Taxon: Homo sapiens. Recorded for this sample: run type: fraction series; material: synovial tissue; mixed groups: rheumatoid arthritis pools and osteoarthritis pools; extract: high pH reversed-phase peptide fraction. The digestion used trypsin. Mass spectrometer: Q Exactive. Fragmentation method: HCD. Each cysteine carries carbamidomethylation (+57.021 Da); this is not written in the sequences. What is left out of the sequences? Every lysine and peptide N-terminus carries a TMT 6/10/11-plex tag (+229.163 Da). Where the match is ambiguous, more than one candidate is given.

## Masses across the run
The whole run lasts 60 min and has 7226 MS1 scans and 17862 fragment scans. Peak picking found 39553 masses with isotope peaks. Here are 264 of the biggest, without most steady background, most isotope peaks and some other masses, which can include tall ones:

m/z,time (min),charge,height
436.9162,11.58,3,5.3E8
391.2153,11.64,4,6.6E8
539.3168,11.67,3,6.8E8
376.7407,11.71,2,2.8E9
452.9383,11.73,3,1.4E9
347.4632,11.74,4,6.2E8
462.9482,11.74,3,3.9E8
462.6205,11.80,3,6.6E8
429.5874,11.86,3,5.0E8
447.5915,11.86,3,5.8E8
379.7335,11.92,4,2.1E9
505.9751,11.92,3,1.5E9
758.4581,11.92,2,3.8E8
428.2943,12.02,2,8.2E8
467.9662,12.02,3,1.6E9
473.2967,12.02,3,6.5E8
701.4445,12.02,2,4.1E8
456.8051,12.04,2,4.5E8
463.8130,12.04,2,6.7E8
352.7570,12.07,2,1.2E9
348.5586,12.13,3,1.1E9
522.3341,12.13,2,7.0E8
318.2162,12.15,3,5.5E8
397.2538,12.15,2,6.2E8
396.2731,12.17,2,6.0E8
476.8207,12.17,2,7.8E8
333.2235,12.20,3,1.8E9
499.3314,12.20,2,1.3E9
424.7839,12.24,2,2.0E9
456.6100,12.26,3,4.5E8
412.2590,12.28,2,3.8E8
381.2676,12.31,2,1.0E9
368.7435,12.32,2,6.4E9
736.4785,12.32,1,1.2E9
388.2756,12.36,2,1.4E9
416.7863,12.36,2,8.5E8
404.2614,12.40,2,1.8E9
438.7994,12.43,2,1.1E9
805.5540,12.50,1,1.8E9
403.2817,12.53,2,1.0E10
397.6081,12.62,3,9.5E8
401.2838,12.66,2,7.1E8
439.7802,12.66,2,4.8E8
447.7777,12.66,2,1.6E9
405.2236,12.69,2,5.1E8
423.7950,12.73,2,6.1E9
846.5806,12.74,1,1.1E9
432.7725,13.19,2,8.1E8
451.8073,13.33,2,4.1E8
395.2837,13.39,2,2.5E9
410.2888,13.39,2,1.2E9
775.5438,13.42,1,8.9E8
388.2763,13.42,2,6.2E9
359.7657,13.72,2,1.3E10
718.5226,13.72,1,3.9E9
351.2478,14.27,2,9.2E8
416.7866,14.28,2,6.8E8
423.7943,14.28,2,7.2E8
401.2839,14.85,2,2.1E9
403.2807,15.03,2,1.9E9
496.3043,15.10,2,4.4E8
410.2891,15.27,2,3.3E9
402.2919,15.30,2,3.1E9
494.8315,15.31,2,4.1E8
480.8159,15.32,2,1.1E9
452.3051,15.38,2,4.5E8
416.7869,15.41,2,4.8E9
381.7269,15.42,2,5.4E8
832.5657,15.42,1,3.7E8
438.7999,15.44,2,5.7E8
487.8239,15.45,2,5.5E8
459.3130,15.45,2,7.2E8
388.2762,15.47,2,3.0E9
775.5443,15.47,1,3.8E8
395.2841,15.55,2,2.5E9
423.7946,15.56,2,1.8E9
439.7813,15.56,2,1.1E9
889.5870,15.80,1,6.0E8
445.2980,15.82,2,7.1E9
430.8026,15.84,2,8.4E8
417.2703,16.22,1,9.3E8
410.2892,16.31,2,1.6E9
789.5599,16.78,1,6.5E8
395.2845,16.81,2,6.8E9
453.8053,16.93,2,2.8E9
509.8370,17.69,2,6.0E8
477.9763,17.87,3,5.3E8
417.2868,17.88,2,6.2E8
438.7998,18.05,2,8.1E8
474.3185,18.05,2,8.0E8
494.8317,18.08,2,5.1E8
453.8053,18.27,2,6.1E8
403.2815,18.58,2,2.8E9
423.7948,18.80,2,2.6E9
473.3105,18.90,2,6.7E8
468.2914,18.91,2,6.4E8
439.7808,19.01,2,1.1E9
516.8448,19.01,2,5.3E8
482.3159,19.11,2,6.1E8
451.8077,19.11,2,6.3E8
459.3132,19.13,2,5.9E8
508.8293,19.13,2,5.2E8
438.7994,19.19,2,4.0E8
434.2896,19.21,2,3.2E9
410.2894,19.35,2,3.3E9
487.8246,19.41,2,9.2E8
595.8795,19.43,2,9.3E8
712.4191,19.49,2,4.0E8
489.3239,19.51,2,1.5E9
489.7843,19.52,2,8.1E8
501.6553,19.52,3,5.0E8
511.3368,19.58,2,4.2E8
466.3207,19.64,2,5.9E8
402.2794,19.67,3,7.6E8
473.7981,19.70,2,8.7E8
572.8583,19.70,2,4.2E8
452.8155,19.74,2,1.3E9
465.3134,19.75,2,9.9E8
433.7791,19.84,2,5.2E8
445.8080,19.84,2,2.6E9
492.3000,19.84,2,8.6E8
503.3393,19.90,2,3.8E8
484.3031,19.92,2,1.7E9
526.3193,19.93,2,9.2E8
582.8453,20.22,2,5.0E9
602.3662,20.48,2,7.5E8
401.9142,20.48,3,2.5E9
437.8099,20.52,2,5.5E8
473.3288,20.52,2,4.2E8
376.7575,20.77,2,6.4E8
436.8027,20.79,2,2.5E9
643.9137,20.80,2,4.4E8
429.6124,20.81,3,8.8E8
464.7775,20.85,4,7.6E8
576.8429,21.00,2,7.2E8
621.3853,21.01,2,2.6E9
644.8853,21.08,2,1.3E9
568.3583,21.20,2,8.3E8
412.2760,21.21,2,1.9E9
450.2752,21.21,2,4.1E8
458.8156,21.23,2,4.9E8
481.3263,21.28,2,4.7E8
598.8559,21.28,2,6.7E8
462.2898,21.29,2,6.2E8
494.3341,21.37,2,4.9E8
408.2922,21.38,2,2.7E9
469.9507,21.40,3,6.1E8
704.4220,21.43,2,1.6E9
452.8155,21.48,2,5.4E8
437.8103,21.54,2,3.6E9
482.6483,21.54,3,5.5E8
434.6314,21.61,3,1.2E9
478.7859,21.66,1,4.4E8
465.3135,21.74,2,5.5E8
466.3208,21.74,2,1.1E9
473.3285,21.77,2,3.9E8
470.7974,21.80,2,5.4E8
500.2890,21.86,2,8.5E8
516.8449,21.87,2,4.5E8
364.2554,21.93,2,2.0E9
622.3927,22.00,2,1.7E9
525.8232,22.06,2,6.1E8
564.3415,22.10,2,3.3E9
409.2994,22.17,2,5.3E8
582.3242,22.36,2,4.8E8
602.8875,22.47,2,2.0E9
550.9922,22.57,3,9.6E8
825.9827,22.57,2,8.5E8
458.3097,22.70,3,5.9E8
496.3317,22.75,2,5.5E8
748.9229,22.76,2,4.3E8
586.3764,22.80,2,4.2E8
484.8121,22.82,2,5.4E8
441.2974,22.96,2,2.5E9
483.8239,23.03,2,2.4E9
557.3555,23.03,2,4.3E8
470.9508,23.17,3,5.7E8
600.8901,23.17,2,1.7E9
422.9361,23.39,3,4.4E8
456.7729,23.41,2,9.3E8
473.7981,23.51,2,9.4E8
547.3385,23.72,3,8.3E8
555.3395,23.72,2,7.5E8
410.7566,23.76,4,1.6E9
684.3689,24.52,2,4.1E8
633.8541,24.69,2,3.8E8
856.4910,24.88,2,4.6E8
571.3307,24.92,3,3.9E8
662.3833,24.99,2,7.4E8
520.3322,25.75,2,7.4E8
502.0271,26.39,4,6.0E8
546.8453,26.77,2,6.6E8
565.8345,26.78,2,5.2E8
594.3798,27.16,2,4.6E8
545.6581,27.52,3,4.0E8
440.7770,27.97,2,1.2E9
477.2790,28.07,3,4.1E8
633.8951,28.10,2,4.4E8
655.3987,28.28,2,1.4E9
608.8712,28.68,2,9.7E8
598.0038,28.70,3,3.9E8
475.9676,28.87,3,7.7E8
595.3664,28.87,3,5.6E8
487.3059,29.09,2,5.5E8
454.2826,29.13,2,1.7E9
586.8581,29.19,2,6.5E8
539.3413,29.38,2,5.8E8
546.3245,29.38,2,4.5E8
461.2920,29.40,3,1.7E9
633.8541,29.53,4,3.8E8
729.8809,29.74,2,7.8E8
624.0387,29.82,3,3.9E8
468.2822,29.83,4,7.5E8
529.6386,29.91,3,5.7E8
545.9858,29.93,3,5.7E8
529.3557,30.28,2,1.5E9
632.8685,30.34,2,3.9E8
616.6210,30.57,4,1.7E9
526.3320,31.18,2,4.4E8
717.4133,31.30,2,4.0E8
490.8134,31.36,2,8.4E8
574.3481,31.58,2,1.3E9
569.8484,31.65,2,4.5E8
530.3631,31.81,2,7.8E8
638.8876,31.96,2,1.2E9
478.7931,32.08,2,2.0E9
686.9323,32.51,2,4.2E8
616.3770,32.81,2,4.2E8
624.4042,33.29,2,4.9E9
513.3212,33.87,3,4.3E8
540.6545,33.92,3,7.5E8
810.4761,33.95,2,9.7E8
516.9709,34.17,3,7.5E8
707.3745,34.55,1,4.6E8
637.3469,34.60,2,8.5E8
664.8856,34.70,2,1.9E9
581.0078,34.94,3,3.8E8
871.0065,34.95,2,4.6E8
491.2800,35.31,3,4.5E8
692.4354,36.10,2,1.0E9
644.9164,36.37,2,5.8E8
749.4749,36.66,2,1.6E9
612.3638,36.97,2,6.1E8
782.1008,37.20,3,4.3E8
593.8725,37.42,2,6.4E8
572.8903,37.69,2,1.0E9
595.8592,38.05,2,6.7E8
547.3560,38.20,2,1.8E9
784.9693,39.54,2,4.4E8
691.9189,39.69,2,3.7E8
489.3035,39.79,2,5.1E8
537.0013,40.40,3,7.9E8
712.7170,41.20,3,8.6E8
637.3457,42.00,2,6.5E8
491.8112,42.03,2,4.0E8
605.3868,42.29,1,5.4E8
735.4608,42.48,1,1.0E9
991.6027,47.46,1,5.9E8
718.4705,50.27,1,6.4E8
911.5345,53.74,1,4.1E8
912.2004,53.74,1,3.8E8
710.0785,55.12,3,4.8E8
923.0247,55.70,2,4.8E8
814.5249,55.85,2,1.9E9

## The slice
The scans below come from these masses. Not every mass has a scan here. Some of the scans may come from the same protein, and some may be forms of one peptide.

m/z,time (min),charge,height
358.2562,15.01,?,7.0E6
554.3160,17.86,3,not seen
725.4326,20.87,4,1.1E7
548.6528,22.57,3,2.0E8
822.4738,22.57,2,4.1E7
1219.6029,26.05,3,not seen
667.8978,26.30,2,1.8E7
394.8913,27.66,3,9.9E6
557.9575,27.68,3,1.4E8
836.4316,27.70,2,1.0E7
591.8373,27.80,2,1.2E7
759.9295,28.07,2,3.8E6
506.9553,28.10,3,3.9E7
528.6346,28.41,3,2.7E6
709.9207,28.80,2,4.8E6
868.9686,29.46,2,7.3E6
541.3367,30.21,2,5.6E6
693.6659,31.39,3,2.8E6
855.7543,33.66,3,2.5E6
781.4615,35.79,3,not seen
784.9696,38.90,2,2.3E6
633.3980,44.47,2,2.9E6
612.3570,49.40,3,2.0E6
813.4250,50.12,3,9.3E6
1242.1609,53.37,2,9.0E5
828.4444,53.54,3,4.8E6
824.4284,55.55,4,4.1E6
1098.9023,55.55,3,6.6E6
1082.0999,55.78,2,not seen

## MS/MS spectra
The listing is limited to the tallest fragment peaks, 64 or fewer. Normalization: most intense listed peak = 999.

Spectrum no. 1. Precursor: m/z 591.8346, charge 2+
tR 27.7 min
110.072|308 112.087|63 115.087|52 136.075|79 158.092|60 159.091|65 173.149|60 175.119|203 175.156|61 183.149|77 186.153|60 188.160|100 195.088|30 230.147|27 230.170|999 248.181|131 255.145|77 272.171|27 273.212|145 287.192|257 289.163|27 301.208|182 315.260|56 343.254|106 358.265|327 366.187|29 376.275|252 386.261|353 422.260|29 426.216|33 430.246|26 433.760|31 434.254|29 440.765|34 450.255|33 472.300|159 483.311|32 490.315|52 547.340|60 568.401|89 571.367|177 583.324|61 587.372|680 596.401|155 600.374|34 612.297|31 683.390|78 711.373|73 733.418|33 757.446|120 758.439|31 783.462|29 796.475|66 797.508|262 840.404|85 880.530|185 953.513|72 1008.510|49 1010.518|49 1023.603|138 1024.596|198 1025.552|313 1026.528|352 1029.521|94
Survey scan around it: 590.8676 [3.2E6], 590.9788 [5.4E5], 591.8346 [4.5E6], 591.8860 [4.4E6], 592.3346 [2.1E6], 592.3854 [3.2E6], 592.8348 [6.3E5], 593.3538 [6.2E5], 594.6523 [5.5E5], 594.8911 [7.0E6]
Explained peaks:
110.072  immonium H
112.087  immonium R-NH3
158.092  y1-NH3
159.091  immonium W
175.119  y1
230.170  intact tag
289.163  y3
315.260  a1
343.254  b1
426.216  y4
472.300  b2
571.367  b3
583.324  precursor-NH3++
612.297  y5
711.373  y6
757.446  b4
840.404  y7
Plausible peptides:
- LEVWHGGR | 0.99
Probably co-isolated: GVPIPNK/2 at m/z 591.89, with y1 376.275, b2 386.261, b3 483.311, y3 587.372, b4 596.401, y5 797.508

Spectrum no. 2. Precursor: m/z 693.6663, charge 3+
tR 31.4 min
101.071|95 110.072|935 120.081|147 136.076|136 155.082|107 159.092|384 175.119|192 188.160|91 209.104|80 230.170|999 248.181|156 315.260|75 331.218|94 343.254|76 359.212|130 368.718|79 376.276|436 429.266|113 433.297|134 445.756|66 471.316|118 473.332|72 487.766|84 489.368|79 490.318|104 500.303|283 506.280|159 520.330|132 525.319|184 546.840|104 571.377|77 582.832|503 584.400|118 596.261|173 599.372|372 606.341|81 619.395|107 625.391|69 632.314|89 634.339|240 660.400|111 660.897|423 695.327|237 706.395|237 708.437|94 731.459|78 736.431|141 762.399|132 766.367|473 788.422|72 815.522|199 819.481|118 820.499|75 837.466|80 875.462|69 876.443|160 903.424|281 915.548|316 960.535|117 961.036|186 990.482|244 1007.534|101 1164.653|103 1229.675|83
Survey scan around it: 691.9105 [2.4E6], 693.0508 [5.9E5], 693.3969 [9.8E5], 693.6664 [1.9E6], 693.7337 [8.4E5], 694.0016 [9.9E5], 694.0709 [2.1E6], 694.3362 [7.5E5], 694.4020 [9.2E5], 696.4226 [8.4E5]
Explained peaks:
101.071  immonium Q
110.072  immonium H
120.081  immonium F
159.092  immonium W
175.119  y1
230.170  intact tag
331.218  a1
359.212  b1
506.280  b2
596.261  y5
606.341  a3
634.339  b3
695.327  y6
762.399  b4
766.367  y7
876.443  b5
903.424  y8
990.482  b6
Plausible peptides:
- EFQQNNWHAVGCGFR | 0.99

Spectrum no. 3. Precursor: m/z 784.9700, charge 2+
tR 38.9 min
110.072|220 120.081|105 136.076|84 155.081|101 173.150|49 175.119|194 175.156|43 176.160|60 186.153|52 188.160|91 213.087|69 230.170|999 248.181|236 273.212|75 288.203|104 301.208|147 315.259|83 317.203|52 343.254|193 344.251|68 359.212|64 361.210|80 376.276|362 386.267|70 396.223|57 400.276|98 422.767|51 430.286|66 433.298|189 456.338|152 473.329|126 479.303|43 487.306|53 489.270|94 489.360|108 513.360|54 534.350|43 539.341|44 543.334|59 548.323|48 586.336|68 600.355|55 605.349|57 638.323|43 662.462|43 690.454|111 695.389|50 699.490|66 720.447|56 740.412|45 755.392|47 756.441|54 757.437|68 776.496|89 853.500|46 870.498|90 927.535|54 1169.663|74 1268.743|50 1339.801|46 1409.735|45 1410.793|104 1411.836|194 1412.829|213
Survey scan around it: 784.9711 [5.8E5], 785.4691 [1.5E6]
Explained peaks:
175.119  y1
230.170  intact tag
273.212  a1
288.203  y2
301.208  b1
400.276  b2
513.360  b3
756.441  b5
870.498  b6
927.535  y9
1169.663  y11
1268.743  y12
Plausible peptides:
- AVLENNLGAAVLR | 0.90

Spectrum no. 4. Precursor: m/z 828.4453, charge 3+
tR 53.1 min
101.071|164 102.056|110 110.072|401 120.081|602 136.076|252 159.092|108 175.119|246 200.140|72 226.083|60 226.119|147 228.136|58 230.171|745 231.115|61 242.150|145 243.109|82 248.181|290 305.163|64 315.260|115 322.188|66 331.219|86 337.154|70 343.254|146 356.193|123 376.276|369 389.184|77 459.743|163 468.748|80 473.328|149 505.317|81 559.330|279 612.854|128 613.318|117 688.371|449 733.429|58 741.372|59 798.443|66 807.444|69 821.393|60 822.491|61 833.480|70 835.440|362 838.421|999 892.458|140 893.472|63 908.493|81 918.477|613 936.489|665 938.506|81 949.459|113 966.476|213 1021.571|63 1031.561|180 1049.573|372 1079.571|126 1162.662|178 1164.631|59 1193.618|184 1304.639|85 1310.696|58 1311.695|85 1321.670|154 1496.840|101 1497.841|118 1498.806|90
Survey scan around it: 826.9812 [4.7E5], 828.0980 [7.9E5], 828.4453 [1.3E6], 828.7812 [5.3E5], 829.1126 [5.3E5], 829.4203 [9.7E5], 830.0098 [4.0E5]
Explained peaks:
101.071  immonium Q
102.056  immonium E
120.081  immonium F
136.076  immonium Y
175.119  y1
200.140  int. NL-CO
226.119  int. QP
228.136  int. NL
230.171  intact tag
242.150  int. IQ
243.109  int. QN
305.163  y2-NH3
322.188  y2
331.219  b1
356.193  int. IQN
389.184  int. PQY
559.330  b3
613.318  y4
688.371  b4
741.372  y5
807.444  a5
821.393  y6-NH3
835.440  b5
838.421  y6
908.493  a6
918.477  b6-H2O
936.489  b6
949.459  y7-NH3
966.476  y7
1031.561  b7-H2O
1049.573  b7
1079.571  y8
1162.662  b8
1193.618  y9
1304.639  y10-NH3
1321.670  y10
Plausible peptides:
- TLDEFTIIQNLQPQYQFR | 0.99

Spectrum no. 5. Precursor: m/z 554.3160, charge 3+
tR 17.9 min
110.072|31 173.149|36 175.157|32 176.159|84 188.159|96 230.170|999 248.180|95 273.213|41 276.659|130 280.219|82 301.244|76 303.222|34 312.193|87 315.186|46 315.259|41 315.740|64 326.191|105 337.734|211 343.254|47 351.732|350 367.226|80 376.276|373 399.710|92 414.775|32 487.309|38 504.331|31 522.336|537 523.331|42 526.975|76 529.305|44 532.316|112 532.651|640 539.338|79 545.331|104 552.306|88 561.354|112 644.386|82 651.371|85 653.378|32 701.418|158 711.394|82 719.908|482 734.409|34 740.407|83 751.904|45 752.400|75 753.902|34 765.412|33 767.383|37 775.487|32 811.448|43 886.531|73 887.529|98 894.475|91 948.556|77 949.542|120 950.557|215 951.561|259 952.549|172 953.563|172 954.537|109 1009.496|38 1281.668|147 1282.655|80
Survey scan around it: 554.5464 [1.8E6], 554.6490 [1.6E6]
Explained peaks:
230.170  intact tag
351.732  b2++
376.276  y1
532.651  precursor-CH4SO+++
539.338  y2
552.306  b6-H2O++
653.378  y3
740.407  y4
811.448  y5
Plausible peptides:
- KDM[Oxidation]ASNYK isolated at M+1 | 0.90

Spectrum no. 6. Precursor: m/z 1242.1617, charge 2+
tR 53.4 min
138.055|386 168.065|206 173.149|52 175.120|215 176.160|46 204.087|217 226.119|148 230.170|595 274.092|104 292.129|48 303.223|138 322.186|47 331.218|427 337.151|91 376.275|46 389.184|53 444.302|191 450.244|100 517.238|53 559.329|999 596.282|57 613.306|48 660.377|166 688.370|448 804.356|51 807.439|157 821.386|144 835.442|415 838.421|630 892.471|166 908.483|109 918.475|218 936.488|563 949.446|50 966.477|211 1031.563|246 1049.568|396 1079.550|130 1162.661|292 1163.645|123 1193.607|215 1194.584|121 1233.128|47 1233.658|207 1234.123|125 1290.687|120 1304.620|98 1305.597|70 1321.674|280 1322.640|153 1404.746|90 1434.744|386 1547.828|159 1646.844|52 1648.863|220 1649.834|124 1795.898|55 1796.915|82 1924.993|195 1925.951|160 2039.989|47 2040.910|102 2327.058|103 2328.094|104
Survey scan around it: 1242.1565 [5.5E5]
The same neutral mass as scan 4, at another charge and at about the same time. Shared peaks include that scan's y1, y2, y4, y6, y7, y8, y9 and y10.
Explained peaks:
175.120  y1
226.119  int. QP
230.170  intact tag
292.129  int. QY
303.223  a1
322.186  y2
331.218  b1
389.184  int. PQY
444.302  b2
450.244  y3
517.238  int. QPQY
559.329  b3
596.282  y4-NH3
613.306  y4
660.377  a4
688.370  b4
807.439  a5
821.386  y6-NH3
835.442  b5
838.421  y6
918.475  b6-H2O
936.488  b6
949.446  y7-NH3
966.477  y7
1031.563  b7-H2O
1049.568  b7
1079.550  y8
1162.661  b8
1193.607  y9
1233.658  precursor-NH3++
1304.620  y10-NH3
1321.674  y10
1404.746  b10
1434.744  y11
1547.828  y12
1648.863  y13
1924.993  y15
2039.989  y16
Plausible peptides:
- TLDEFTIIQNLQPQYQFR | 0.99

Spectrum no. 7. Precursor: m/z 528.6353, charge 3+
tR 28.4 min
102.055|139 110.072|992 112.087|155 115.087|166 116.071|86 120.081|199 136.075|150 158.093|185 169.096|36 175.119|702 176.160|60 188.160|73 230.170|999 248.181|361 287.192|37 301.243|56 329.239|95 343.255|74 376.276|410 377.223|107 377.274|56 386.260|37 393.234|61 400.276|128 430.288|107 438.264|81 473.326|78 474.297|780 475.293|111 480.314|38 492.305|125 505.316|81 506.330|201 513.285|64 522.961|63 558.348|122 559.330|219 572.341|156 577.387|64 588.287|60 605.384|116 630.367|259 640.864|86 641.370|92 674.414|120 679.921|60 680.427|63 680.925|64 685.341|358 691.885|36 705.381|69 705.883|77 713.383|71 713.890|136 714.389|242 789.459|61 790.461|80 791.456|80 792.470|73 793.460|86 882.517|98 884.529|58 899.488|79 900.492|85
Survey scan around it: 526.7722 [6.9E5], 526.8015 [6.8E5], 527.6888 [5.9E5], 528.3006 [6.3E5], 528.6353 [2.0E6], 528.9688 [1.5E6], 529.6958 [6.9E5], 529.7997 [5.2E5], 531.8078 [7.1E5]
Explained peaks:
102.055  immonium E
110.072  immonium H
112.087  immonium R-NH3
120.081  immonium F
158.093  y1-NH3
175.119  y1
230.170  intact tag
301.243  a1
329.239  b1
430.288  b2
513.285  y8++
522.961  precursor-NH3+++
559.330  b3
572.341  b8++
588.287  y4
630.367  b4
640.864  b9++
641.370  b9++ isotope
685.341  y5
705.381  b10++
705.883  b10++ isotope
882.517  b6-NH3
Plausible peptides:
- VTEALRPFHER | 0.99

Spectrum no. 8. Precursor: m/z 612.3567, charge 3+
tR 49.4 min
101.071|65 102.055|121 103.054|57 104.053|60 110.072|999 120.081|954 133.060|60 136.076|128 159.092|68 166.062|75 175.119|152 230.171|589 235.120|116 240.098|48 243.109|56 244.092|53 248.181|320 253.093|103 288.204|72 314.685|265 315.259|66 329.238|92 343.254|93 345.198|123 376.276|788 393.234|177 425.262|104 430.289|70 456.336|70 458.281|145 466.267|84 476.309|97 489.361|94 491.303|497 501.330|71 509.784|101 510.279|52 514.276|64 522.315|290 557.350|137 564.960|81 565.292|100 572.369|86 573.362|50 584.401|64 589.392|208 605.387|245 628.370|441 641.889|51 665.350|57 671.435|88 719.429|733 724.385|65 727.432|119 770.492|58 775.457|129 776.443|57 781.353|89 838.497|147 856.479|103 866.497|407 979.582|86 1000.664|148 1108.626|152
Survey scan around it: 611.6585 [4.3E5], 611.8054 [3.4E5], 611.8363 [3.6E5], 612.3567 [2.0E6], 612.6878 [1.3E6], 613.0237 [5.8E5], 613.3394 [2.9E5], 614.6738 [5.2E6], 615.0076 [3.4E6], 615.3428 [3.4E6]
Explained peaks:
102.055  immonium E
110.072  immonium H
120.081  immonium F
136.076  immonium Y
230.171  intact tag
253.093  int. HD
314.685  y3++
376.276  y1
393.234  b1
491.303  y2
605.387  b3
719.429  b4
727.432  y4
856.479  y5
866.497  b5
979.582  b6
1108.626  b7
Plausible peptides:
- YVLNFLEVHDK | 0.99

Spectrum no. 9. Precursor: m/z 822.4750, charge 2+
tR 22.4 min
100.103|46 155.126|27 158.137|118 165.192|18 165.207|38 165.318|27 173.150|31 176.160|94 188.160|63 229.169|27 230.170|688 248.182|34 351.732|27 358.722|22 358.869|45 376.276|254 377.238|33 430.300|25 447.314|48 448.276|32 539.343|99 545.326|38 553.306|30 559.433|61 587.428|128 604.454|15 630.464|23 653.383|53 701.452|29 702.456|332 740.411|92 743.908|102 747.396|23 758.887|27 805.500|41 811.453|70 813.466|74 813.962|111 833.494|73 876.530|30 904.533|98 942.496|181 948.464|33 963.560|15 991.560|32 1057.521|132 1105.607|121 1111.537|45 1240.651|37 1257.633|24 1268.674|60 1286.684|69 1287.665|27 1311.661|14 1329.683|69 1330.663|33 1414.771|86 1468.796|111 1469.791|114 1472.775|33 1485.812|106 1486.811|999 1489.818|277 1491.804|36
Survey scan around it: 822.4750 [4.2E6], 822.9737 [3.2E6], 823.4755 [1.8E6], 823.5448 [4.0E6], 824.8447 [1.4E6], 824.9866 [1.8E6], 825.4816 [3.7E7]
Explained peaks:
230.170  intact tag
376.276  y1
539.343  y2
553.306  b6++
559.433  a1
587.428  b1
653.383  y3
702.456  b2
740.411  y4
805.500  a3
811.453  y5
813.466  precursor-H2O++
813.962  precursor-NH3++
833.494  b3
904.533  b4
942.496  y6
991.560  b5
1057.521  y7
1105.607  b6
1268.674  b7
Plausible peptides:
- KDMASNYK | 0.99

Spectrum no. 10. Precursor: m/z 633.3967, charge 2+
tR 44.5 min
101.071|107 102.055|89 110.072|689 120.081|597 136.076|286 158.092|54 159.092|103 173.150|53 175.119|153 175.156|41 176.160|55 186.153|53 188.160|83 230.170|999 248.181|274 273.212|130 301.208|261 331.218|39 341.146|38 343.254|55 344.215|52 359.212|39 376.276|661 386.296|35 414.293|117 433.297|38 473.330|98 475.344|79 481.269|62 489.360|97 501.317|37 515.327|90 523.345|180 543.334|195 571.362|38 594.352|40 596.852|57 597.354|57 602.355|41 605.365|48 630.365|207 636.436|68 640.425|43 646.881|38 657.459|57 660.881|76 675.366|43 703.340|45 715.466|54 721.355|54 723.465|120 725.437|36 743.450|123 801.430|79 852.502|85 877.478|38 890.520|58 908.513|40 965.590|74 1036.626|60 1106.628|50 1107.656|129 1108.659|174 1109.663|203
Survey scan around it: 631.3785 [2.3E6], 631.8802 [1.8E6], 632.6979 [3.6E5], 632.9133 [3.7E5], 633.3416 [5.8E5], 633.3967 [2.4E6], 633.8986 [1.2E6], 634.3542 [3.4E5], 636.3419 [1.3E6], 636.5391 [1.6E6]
Explained peaks:
102.055  immonium E
120.081  immonium F
230.170  intact tag
273.212  a1
301.208  b1
376.276  y1
386.296  a2
414.293  b2
523.345  y2
543.334  b3
630.365  b4
636.436  y3
723.465  y4
725.437  b5-H2O
743.450  b5
852.502  y5
890.520  b6
965.590  y6
Plausible peptides:
- ALESIFK | 0.99

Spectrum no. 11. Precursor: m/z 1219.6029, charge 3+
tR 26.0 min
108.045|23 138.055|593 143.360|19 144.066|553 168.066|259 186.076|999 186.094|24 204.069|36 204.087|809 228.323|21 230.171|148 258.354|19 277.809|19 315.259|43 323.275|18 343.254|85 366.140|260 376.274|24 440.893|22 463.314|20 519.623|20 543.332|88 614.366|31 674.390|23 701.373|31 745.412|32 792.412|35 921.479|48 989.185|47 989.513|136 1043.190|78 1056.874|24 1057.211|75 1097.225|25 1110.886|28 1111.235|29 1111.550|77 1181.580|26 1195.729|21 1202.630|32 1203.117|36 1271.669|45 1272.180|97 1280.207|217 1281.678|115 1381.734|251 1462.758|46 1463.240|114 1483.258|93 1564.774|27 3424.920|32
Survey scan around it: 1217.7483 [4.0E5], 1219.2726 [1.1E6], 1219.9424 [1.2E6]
Explained peaks: no assignments
Plausible peptides: no reliable match

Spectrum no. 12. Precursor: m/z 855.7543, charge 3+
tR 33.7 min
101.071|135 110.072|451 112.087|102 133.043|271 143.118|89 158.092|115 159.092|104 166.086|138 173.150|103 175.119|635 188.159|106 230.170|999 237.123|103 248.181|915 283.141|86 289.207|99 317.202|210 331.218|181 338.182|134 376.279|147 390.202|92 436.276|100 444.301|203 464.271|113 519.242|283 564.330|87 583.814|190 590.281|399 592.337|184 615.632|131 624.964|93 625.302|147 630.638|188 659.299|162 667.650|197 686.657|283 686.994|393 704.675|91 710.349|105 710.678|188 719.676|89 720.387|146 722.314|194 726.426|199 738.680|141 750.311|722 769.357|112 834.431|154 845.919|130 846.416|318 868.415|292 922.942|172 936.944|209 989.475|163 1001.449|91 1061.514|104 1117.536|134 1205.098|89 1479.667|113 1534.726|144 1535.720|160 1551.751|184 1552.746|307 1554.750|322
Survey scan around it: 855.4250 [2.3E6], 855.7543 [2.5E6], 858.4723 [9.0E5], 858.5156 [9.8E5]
Explained peaks: no assignments
Plausible peptides: unassigned

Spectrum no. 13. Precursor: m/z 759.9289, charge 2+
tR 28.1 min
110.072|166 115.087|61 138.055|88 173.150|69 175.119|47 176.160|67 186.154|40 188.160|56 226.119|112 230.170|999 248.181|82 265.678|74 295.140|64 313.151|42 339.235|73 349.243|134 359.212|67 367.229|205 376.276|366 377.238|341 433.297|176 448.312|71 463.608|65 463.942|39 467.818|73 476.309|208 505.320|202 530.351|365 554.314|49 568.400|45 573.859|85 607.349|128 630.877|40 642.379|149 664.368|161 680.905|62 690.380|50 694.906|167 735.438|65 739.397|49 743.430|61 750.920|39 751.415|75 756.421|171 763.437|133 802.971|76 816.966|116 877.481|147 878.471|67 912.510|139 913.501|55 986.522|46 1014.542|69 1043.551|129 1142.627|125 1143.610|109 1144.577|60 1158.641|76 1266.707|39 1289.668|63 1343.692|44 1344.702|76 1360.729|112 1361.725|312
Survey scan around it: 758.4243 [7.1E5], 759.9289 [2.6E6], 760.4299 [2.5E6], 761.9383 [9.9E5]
Explained peaks:
110.072  immonium H
230.170  intact tag
349.243  a1
376.276  y1
377.238  b1
448.312  a2
476.309  b2
505.320  y2
607.349  b3
642.379  y3
664.368  b4
735.438  a5
739.397  y4-NH3
750.920  precursor-H2O++
751.415  precursor-NH3++
756.421  y4
763.437  b5
877.481  b6
912.510  y6
1014.542  b7
1043.551  y7
1142.627  y8
Plausible peptides:
- FVMGVNHEK | 0.99

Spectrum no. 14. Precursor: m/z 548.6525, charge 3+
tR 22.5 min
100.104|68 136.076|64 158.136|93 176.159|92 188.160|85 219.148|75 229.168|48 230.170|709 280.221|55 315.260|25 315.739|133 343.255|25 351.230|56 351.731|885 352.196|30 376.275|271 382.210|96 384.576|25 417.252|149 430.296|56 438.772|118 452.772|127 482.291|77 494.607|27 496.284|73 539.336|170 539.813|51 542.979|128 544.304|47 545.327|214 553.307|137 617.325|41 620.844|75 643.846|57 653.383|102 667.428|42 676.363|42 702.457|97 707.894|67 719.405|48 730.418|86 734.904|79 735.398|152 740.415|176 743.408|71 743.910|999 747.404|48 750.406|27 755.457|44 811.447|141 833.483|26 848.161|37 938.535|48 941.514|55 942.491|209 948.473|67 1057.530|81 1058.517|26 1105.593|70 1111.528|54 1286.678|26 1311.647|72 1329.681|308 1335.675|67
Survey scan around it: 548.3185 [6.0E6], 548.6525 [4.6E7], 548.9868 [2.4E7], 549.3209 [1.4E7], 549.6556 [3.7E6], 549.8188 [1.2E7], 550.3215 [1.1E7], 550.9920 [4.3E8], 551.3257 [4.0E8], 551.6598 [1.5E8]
The same neutral mass as scan 9, in a different charge state and at about the same time. Recurring here: scan 9's b6++, y1, y2, y3, y4, y5, y6 and y7.
Explained peaks:
136.076  immonium Y
230.170  intact tag
351.731  b2++
376.275  y1
417.252  b3++
452.772  b4++
496.284  b5++
539.336  y2
542.979  precursor-NH3+++
544.304  b6-H2O++
553.307  b6++
653.383  y3
702.457  b2
740.415  y4
811.447  y5
833.483  b3
942.491  y6
1057.530  y7
1105.593  b6
Plausible peptides:
- KDMASNYK | 0.99

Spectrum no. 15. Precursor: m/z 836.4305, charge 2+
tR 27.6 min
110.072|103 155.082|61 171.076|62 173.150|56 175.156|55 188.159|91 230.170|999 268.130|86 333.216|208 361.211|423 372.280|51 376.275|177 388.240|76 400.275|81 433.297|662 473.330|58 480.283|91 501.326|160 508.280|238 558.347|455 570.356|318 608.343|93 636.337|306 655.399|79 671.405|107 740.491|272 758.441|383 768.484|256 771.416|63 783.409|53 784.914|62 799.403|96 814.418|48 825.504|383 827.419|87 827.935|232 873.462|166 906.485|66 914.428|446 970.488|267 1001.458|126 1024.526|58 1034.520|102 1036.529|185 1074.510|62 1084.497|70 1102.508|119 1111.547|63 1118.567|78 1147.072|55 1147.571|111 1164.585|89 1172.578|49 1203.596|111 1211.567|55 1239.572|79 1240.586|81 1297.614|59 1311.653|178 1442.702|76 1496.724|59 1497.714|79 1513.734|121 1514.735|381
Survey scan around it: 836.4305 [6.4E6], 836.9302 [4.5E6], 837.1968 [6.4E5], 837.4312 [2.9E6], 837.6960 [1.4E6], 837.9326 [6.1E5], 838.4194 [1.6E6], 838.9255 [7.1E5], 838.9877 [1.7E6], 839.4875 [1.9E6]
Explained peaks:
110.072  immonium H
230.170  intact tag
333.216  a1
361.211  b1
376.275  y1
433.297  y2
480.283  a2
508.280  b2
570.356  y3
608.343  a3
636.337  b3
671.405  y4
758.441  y5
799.403  b4
873.462  y6
914.428  b5
1001.458  b6
1036.529  y7
1074.510  a7
1084.497  b7-H2O
1102.508  b7
1164.585  y8
1211.567  a8
1239.572  b8
1311.653  y9
Plausible peptides:
- MFQYDSTHGK | 0.99

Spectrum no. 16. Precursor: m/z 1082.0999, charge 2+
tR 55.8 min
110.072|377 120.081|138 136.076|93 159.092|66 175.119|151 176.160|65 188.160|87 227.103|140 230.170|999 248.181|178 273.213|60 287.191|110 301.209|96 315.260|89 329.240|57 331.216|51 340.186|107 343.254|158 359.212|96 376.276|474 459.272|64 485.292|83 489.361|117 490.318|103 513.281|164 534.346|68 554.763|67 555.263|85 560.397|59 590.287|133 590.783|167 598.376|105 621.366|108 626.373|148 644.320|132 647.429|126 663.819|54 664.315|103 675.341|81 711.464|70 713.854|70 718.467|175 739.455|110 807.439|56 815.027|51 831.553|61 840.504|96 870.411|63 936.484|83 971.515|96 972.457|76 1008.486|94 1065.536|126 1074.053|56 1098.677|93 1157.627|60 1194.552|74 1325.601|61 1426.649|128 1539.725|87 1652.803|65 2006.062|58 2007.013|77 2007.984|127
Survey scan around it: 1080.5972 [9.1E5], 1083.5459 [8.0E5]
Explained peaks:
120.081  immonium F
159.092  immonium W
230.170  intact tag
315.260  a1
340.186  int. PEI
343.254  b1
376.276  y1
489.361  y2
490.318  b2
560.397  y3
621.366  b3
807.439  b4
936.484  b5
1065.536  b6
1098.677  y8
Plausible peptides:
- LFMWEEPEIQAALK | 0.99

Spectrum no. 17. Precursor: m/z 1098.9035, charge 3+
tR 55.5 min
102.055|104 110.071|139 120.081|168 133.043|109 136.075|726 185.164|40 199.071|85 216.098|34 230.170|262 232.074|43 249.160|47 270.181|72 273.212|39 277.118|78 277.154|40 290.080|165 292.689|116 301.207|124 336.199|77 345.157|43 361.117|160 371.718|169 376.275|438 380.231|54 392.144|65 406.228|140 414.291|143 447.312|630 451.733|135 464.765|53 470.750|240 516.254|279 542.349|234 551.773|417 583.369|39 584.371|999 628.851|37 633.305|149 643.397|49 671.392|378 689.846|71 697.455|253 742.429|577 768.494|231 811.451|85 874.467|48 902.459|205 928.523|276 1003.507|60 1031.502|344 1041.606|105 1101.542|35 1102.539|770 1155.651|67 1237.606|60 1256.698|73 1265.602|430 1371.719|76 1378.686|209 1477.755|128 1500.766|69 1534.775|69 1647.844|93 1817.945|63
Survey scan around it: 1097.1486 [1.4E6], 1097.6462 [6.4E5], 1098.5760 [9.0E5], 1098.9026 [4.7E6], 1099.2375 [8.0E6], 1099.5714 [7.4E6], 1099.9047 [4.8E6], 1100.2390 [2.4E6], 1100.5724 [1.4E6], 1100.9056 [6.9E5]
Explained peaks:
102.055  immonium E
110.071  immonium H
120.081  immonium F
133.043  immonium C(cam)
136.075  immonium Y
216.098  int. TN
230.170  intact tag
232.074  int. AC
249.160  int. YL-CO
270.181  int. LVG
273.212  a1
277.118  int. FE
277.154  int. YL
290.080  int. CE
292.689  y3++
301.207  b1
345.157  int. LCA
361.117  int. EAC
376.275  y1
392.144  int. FED
414.291  b2
447.312  y2
464.765  y6++
542.349  b3
584.371  y3
628.851  y9++
643.397  a4
671.392  b4
697.455  y4
742.429  b5
768.494  y5
874.467  a6
902.459  b6
928.523  y6
1003.507  a7
1031.502  b7
1041.606  y7
1102.539  b8
1155.651  y8
1237.606  a9
1256.698  y9
1265.602  b9
1371.719  y10
1378.686  b10
1477.755  b11
1500.766  y11
1534.775  b12
1647.844  precursor++
1817.945  y14
Plausible peptides:
- ALQEACEAYLVGLFEDTNLCAIHAK | 0.99

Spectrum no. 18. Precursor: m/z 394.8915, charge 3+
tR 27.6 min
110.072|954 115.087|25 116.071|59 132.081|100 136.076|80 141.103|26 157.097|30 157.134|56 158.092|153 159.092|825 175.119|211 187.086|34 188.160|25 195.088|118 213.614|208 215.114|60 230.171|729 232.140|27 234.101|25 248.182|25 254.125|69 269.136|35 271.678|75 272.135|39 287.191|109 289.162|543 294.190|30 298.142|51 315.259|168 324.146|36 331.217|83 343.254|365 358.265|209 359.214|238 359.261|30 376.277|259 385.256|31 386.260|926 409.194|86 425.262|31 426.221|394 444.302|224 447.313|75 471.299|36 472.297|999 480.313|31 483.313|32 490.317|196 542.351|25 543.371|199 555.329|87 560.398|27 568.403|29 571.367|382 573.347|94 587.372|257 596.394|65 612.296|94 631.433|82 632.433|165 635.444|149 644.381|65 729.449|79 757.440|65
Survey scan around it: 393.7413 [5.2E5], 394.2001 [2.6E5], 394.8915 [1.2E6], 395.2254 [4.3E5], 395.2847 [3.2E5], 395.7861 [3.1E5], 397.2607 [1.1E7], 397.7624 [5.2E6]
The same neutral mass as scan 1, in a different charge state and at about the same time. The peaks in common include that scan's b1, b2, b3, b4, y1, y3, y4 and y5.
Explained peaks:
110.072  immonium H
158.092  y1-NH3
159.092  immonium W
175.119  y1
195.088  int. HG
213.614  y4++
215.114  y2-NH3
230.171  intact tag
232.140  y2
272.135  y3-NH3
289.162  y3
298.142  y5-NH3++
315.259  a1
324.146  int. WH
343.254  b1
409.194  y4-NH3
426.221  y4
444.302  a2
472.297  b2
543.371  a3
571.367  b3
612.296  y5
729.449  a4
757.440  b4
Plausible peptides:
- LEVWHGGR | 0.99

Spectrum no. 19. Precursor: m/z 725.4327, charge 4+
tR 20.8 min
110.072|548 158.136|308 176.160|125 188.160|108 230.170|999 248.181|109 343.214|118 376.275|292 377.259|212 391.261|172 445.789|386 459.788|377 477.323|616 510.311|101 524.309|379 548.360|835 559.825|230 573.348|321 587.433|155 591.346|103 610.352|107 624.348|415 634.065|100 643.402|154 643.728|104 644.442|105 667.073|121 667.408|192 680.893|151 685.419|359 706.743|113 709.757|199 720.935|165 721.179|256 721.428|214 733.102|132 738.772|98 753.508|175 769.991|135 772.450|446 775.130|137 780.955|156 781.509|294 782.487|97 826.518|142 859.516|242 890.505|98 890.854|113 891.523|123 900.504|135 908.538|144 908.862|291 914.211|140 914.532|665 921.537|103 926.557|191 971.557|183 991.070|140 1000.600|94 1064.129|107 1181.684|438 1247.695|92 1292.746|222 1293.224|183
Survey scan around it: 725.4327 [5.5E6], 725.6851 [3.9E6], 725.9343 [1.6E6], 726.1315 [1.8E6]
Explained peaks:
110.072  immonium H
230.170  intact tag
343.214  y4++
376.275  y1
391.261  b3++
459.788  b4++
477.323  y2
524.309  b5++
548.360  y3
559.825  b6++
573.348  b9+++
587.433  b1
591.346  y9++
624.348  b7++
643.402  b11+++
644.442  b2
667.073  b12+++
667.408  y4-H2O
680.893  b8++
685.419  y4
706.743  y15+++
709.757  b13+++
720.935  precursor-H2O++++
721.179  precursor-NH3++++
721.428  precursor-NH3++++ isotope
738.772  b14+++
753.508  a3
772.450  y5
781.509  b3
826.518  y11++
859.516  b9++
900.504  y6
926.557  y13++
971.557  y7
991.070  y14++
1064.129  b13++
1181.684  y9
1247.695  b7
Plausible peptides:
- KGHHEAEIKPLAQSHATK | 0.70
- KGHHEAELKPLAQSHATK | 0.25

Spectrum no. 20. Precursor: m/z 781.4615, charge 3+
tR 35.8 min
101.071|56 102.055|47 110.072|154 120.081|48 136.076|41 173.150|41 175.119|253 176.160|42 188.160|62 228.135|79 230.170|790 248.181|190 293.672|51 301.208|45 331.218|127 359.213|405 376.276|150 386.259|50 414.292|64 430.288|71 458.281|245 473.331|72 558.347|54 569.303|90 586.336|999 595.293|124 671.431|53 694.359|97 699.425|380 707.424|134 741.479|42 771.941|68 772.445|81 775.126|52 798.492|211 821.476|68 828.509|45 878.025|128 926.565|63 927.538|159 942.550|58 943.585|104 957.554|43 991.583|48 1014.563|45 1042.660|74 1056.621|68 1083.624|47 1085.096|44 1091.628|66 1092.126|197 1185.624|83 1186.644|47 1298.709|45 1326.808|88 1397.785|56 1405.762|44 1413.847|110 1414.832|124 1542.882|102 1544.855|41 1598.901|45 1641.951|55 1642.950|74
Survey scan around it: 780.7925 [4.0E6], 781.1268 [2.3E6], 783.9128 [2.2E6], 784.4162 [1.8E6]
Explained peaks: no assignments
Plausible peptides: no peptide assigned

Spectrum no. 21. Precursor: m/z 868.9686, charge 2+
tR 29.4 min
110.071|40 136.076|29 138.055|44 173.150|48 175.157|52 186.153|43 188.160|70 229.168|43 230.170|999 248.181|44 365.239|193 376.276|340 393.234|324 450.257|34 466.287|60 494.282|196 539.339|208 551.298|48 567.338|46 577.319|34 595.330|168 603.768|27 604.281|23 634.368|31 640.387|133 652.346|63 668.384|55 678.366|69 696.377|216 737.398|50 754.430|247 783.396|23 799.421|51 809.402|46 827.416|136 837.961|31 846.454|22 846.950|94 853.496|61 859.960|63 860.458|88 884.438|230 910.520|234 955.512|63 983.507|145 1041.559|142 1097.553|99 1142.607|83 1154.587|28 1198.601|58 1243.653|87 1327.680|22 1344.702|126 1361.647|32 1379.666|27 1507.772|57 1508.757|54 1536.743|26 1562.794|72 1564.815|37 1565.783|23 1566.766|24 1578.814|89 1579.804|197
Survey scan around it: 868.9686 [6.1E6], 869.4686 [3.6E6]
Explained peaks:
136.076  immonium Y
230.170  intact tag
365.239  a1
376.276  y1
393.234  b1
466.287  a2
494.282  b2
539.339  y2
567.338  a3
577.319  b3-H2O
595.330  b3
640.387  y3
668.384  a4
678.366  b4-H2O
696.377  b4
737.398  y4-NH3
754.430  y4
799.421  a5
809.402  b5-H2O
827.416  b5
853.496  y5
859.960  precursor-H2O++
860.458  precursor-NH3++
884.438  b6
910.520  y6
955.512  a7
983.507  b7
1041.559  y7
1097.553  b8
1142.607  y8
1198.601  b9
1243.653  y9
1327.680  y10-NH3
1344.702  y10
Plausible peptides:
- YTTTMGVNTYK | 0.99

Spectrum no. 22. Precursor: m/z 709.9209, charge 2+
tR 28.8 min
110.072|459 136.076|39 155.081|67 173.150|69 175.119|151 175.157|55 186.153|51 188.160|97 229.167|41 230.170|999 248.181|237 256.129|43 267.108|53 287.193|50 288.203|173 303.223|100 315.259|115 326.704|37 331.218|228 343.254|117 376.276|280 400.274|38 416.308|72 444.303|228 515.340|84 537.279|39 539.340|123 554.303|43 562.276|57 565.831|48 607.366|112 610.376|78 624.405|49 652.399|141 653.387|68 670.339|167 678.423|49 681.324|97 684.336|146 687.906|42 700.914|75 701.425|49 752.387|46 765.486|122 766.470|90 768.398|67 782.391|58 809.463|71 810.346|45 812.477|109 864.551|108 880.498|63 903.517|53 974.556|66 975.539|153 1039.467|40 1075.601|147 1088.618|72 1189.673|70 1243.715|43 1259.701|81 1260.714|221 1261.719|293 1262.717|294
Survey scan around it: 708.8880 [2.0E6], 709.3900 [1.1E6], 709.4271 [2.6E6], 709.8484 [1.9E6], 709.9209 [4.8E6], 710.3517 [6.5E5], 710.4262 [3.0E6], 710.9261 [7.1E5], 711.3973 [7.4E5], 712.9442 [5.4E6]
Explained peaks:
136.076  immonium Y
230.170  intact tag
303.223  a1
331.218  b1
376.276  y1
416.308  a2
444.303  b2
539.340  y2
607.366  b3
610.376  y3
700.914  precursor-H2O++
809.463  b5
812.477  y5
880.498  b6
975.539  y6
1088.618  y7
Plausible peptides:
- TIYTTAYK | 0.99

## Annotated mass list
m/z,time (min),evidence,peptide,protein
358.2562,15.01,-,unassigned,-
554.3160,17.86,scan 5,KDM[Oxidation]ASNYK isolated at M+1,MB
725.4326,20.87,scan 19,KGHHEAEIKPLAQSHATK (I or L uncertain),MB
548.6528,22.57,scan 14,KDMASNYK,MB
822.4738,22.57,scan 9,KDMASNYK,MB
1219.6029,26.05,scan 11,unassigned,-
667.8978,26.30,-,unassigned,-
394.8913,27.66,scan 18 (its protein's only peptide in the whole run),LEVWHGGR,SSC5D (rests on one peptide)
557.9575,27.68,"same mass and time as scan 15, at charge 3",MFQYDSTHGK,GAPDH
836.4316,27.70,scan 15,MFQYDSTHGK,GAPDH
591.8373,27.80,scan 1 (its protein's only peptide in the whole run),LEVWHGGR,SSC5D (rests on one peptide)
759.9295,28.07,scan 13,FVMGVNHEK,GAPDH
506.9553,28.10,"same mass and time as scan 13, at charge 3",FVMGVNHEK,GAPDH
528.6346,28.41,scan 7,VTEALRPFHER,DOCK1
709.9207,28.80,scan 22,TIYTTAYK,DOCK1
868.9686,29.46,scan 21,YTTTMGVNTYK,C1R
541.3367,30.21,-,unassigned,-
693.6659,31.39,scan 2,EFQQNNWHAVGCGFR,MAT2B
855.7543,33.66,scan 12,unassigned,-
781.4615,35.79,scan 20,unassigned,-
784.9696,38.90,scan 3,AVLENNLGAAVLR,MAT2B
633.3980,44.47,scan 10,ALESIFK,DOCK1
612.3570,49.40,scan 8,YVLNFLEVHDK,SLFN5
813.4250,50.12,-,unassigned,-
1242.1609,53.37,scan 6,TLDEFTIIQNLQPQYQFR,C1R
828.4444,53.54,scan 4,TLDEFTIIQNLQPQYQFR,C1R
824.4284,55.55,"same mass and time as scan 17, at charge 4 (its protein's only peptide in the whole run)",ALQEACEAYLVGLFEDTNLCAIHAK,H3C1 (rests on one peptide)
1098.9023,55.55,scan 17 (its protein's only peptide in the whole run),ALQEACEAYLVGLFEDTNLCAIHAK,H3C1 (rests on one peptide)
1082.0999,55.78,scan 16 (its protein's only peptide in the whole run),LFMWEEPEIQAALK,APOBEC2 (rests on one peptide)

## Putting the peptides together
- Scans 2 and 3: 2 peptides of Methionine adenosyltransferase 2 subunit beta (MAT2B, Q9NZL9). These scans cover residues 47-61 and 169-181 of its 334 residues.
- Scans 4, 6 and 21: 2 peptides of Complement C1r subcomponent (C1R, P00736). These scans cover residues 314-331 and 389-399 of its 705 residues.
- Scans 5, 9, 14 and 19: 2 peptides of Myoglobin (MB, P02144). These scans cover residues 80-97 and 141-148 of its 154 residues.
- Scans 7, 10 and 22: 3 peptides of Dedicator of cytokinesis protein 1 (DOCK1, Q14185). These scans cover residues 741-747, 1462-1469 and 1586-1596 of its 1865 residues.
- Scans 13 and 15: 2 peptides of Glyceraldehyde-3-phosphate dehydrogenase (GAPDH, P04406). These scans cover residues 46-55 and 131-139 of its 335 residues.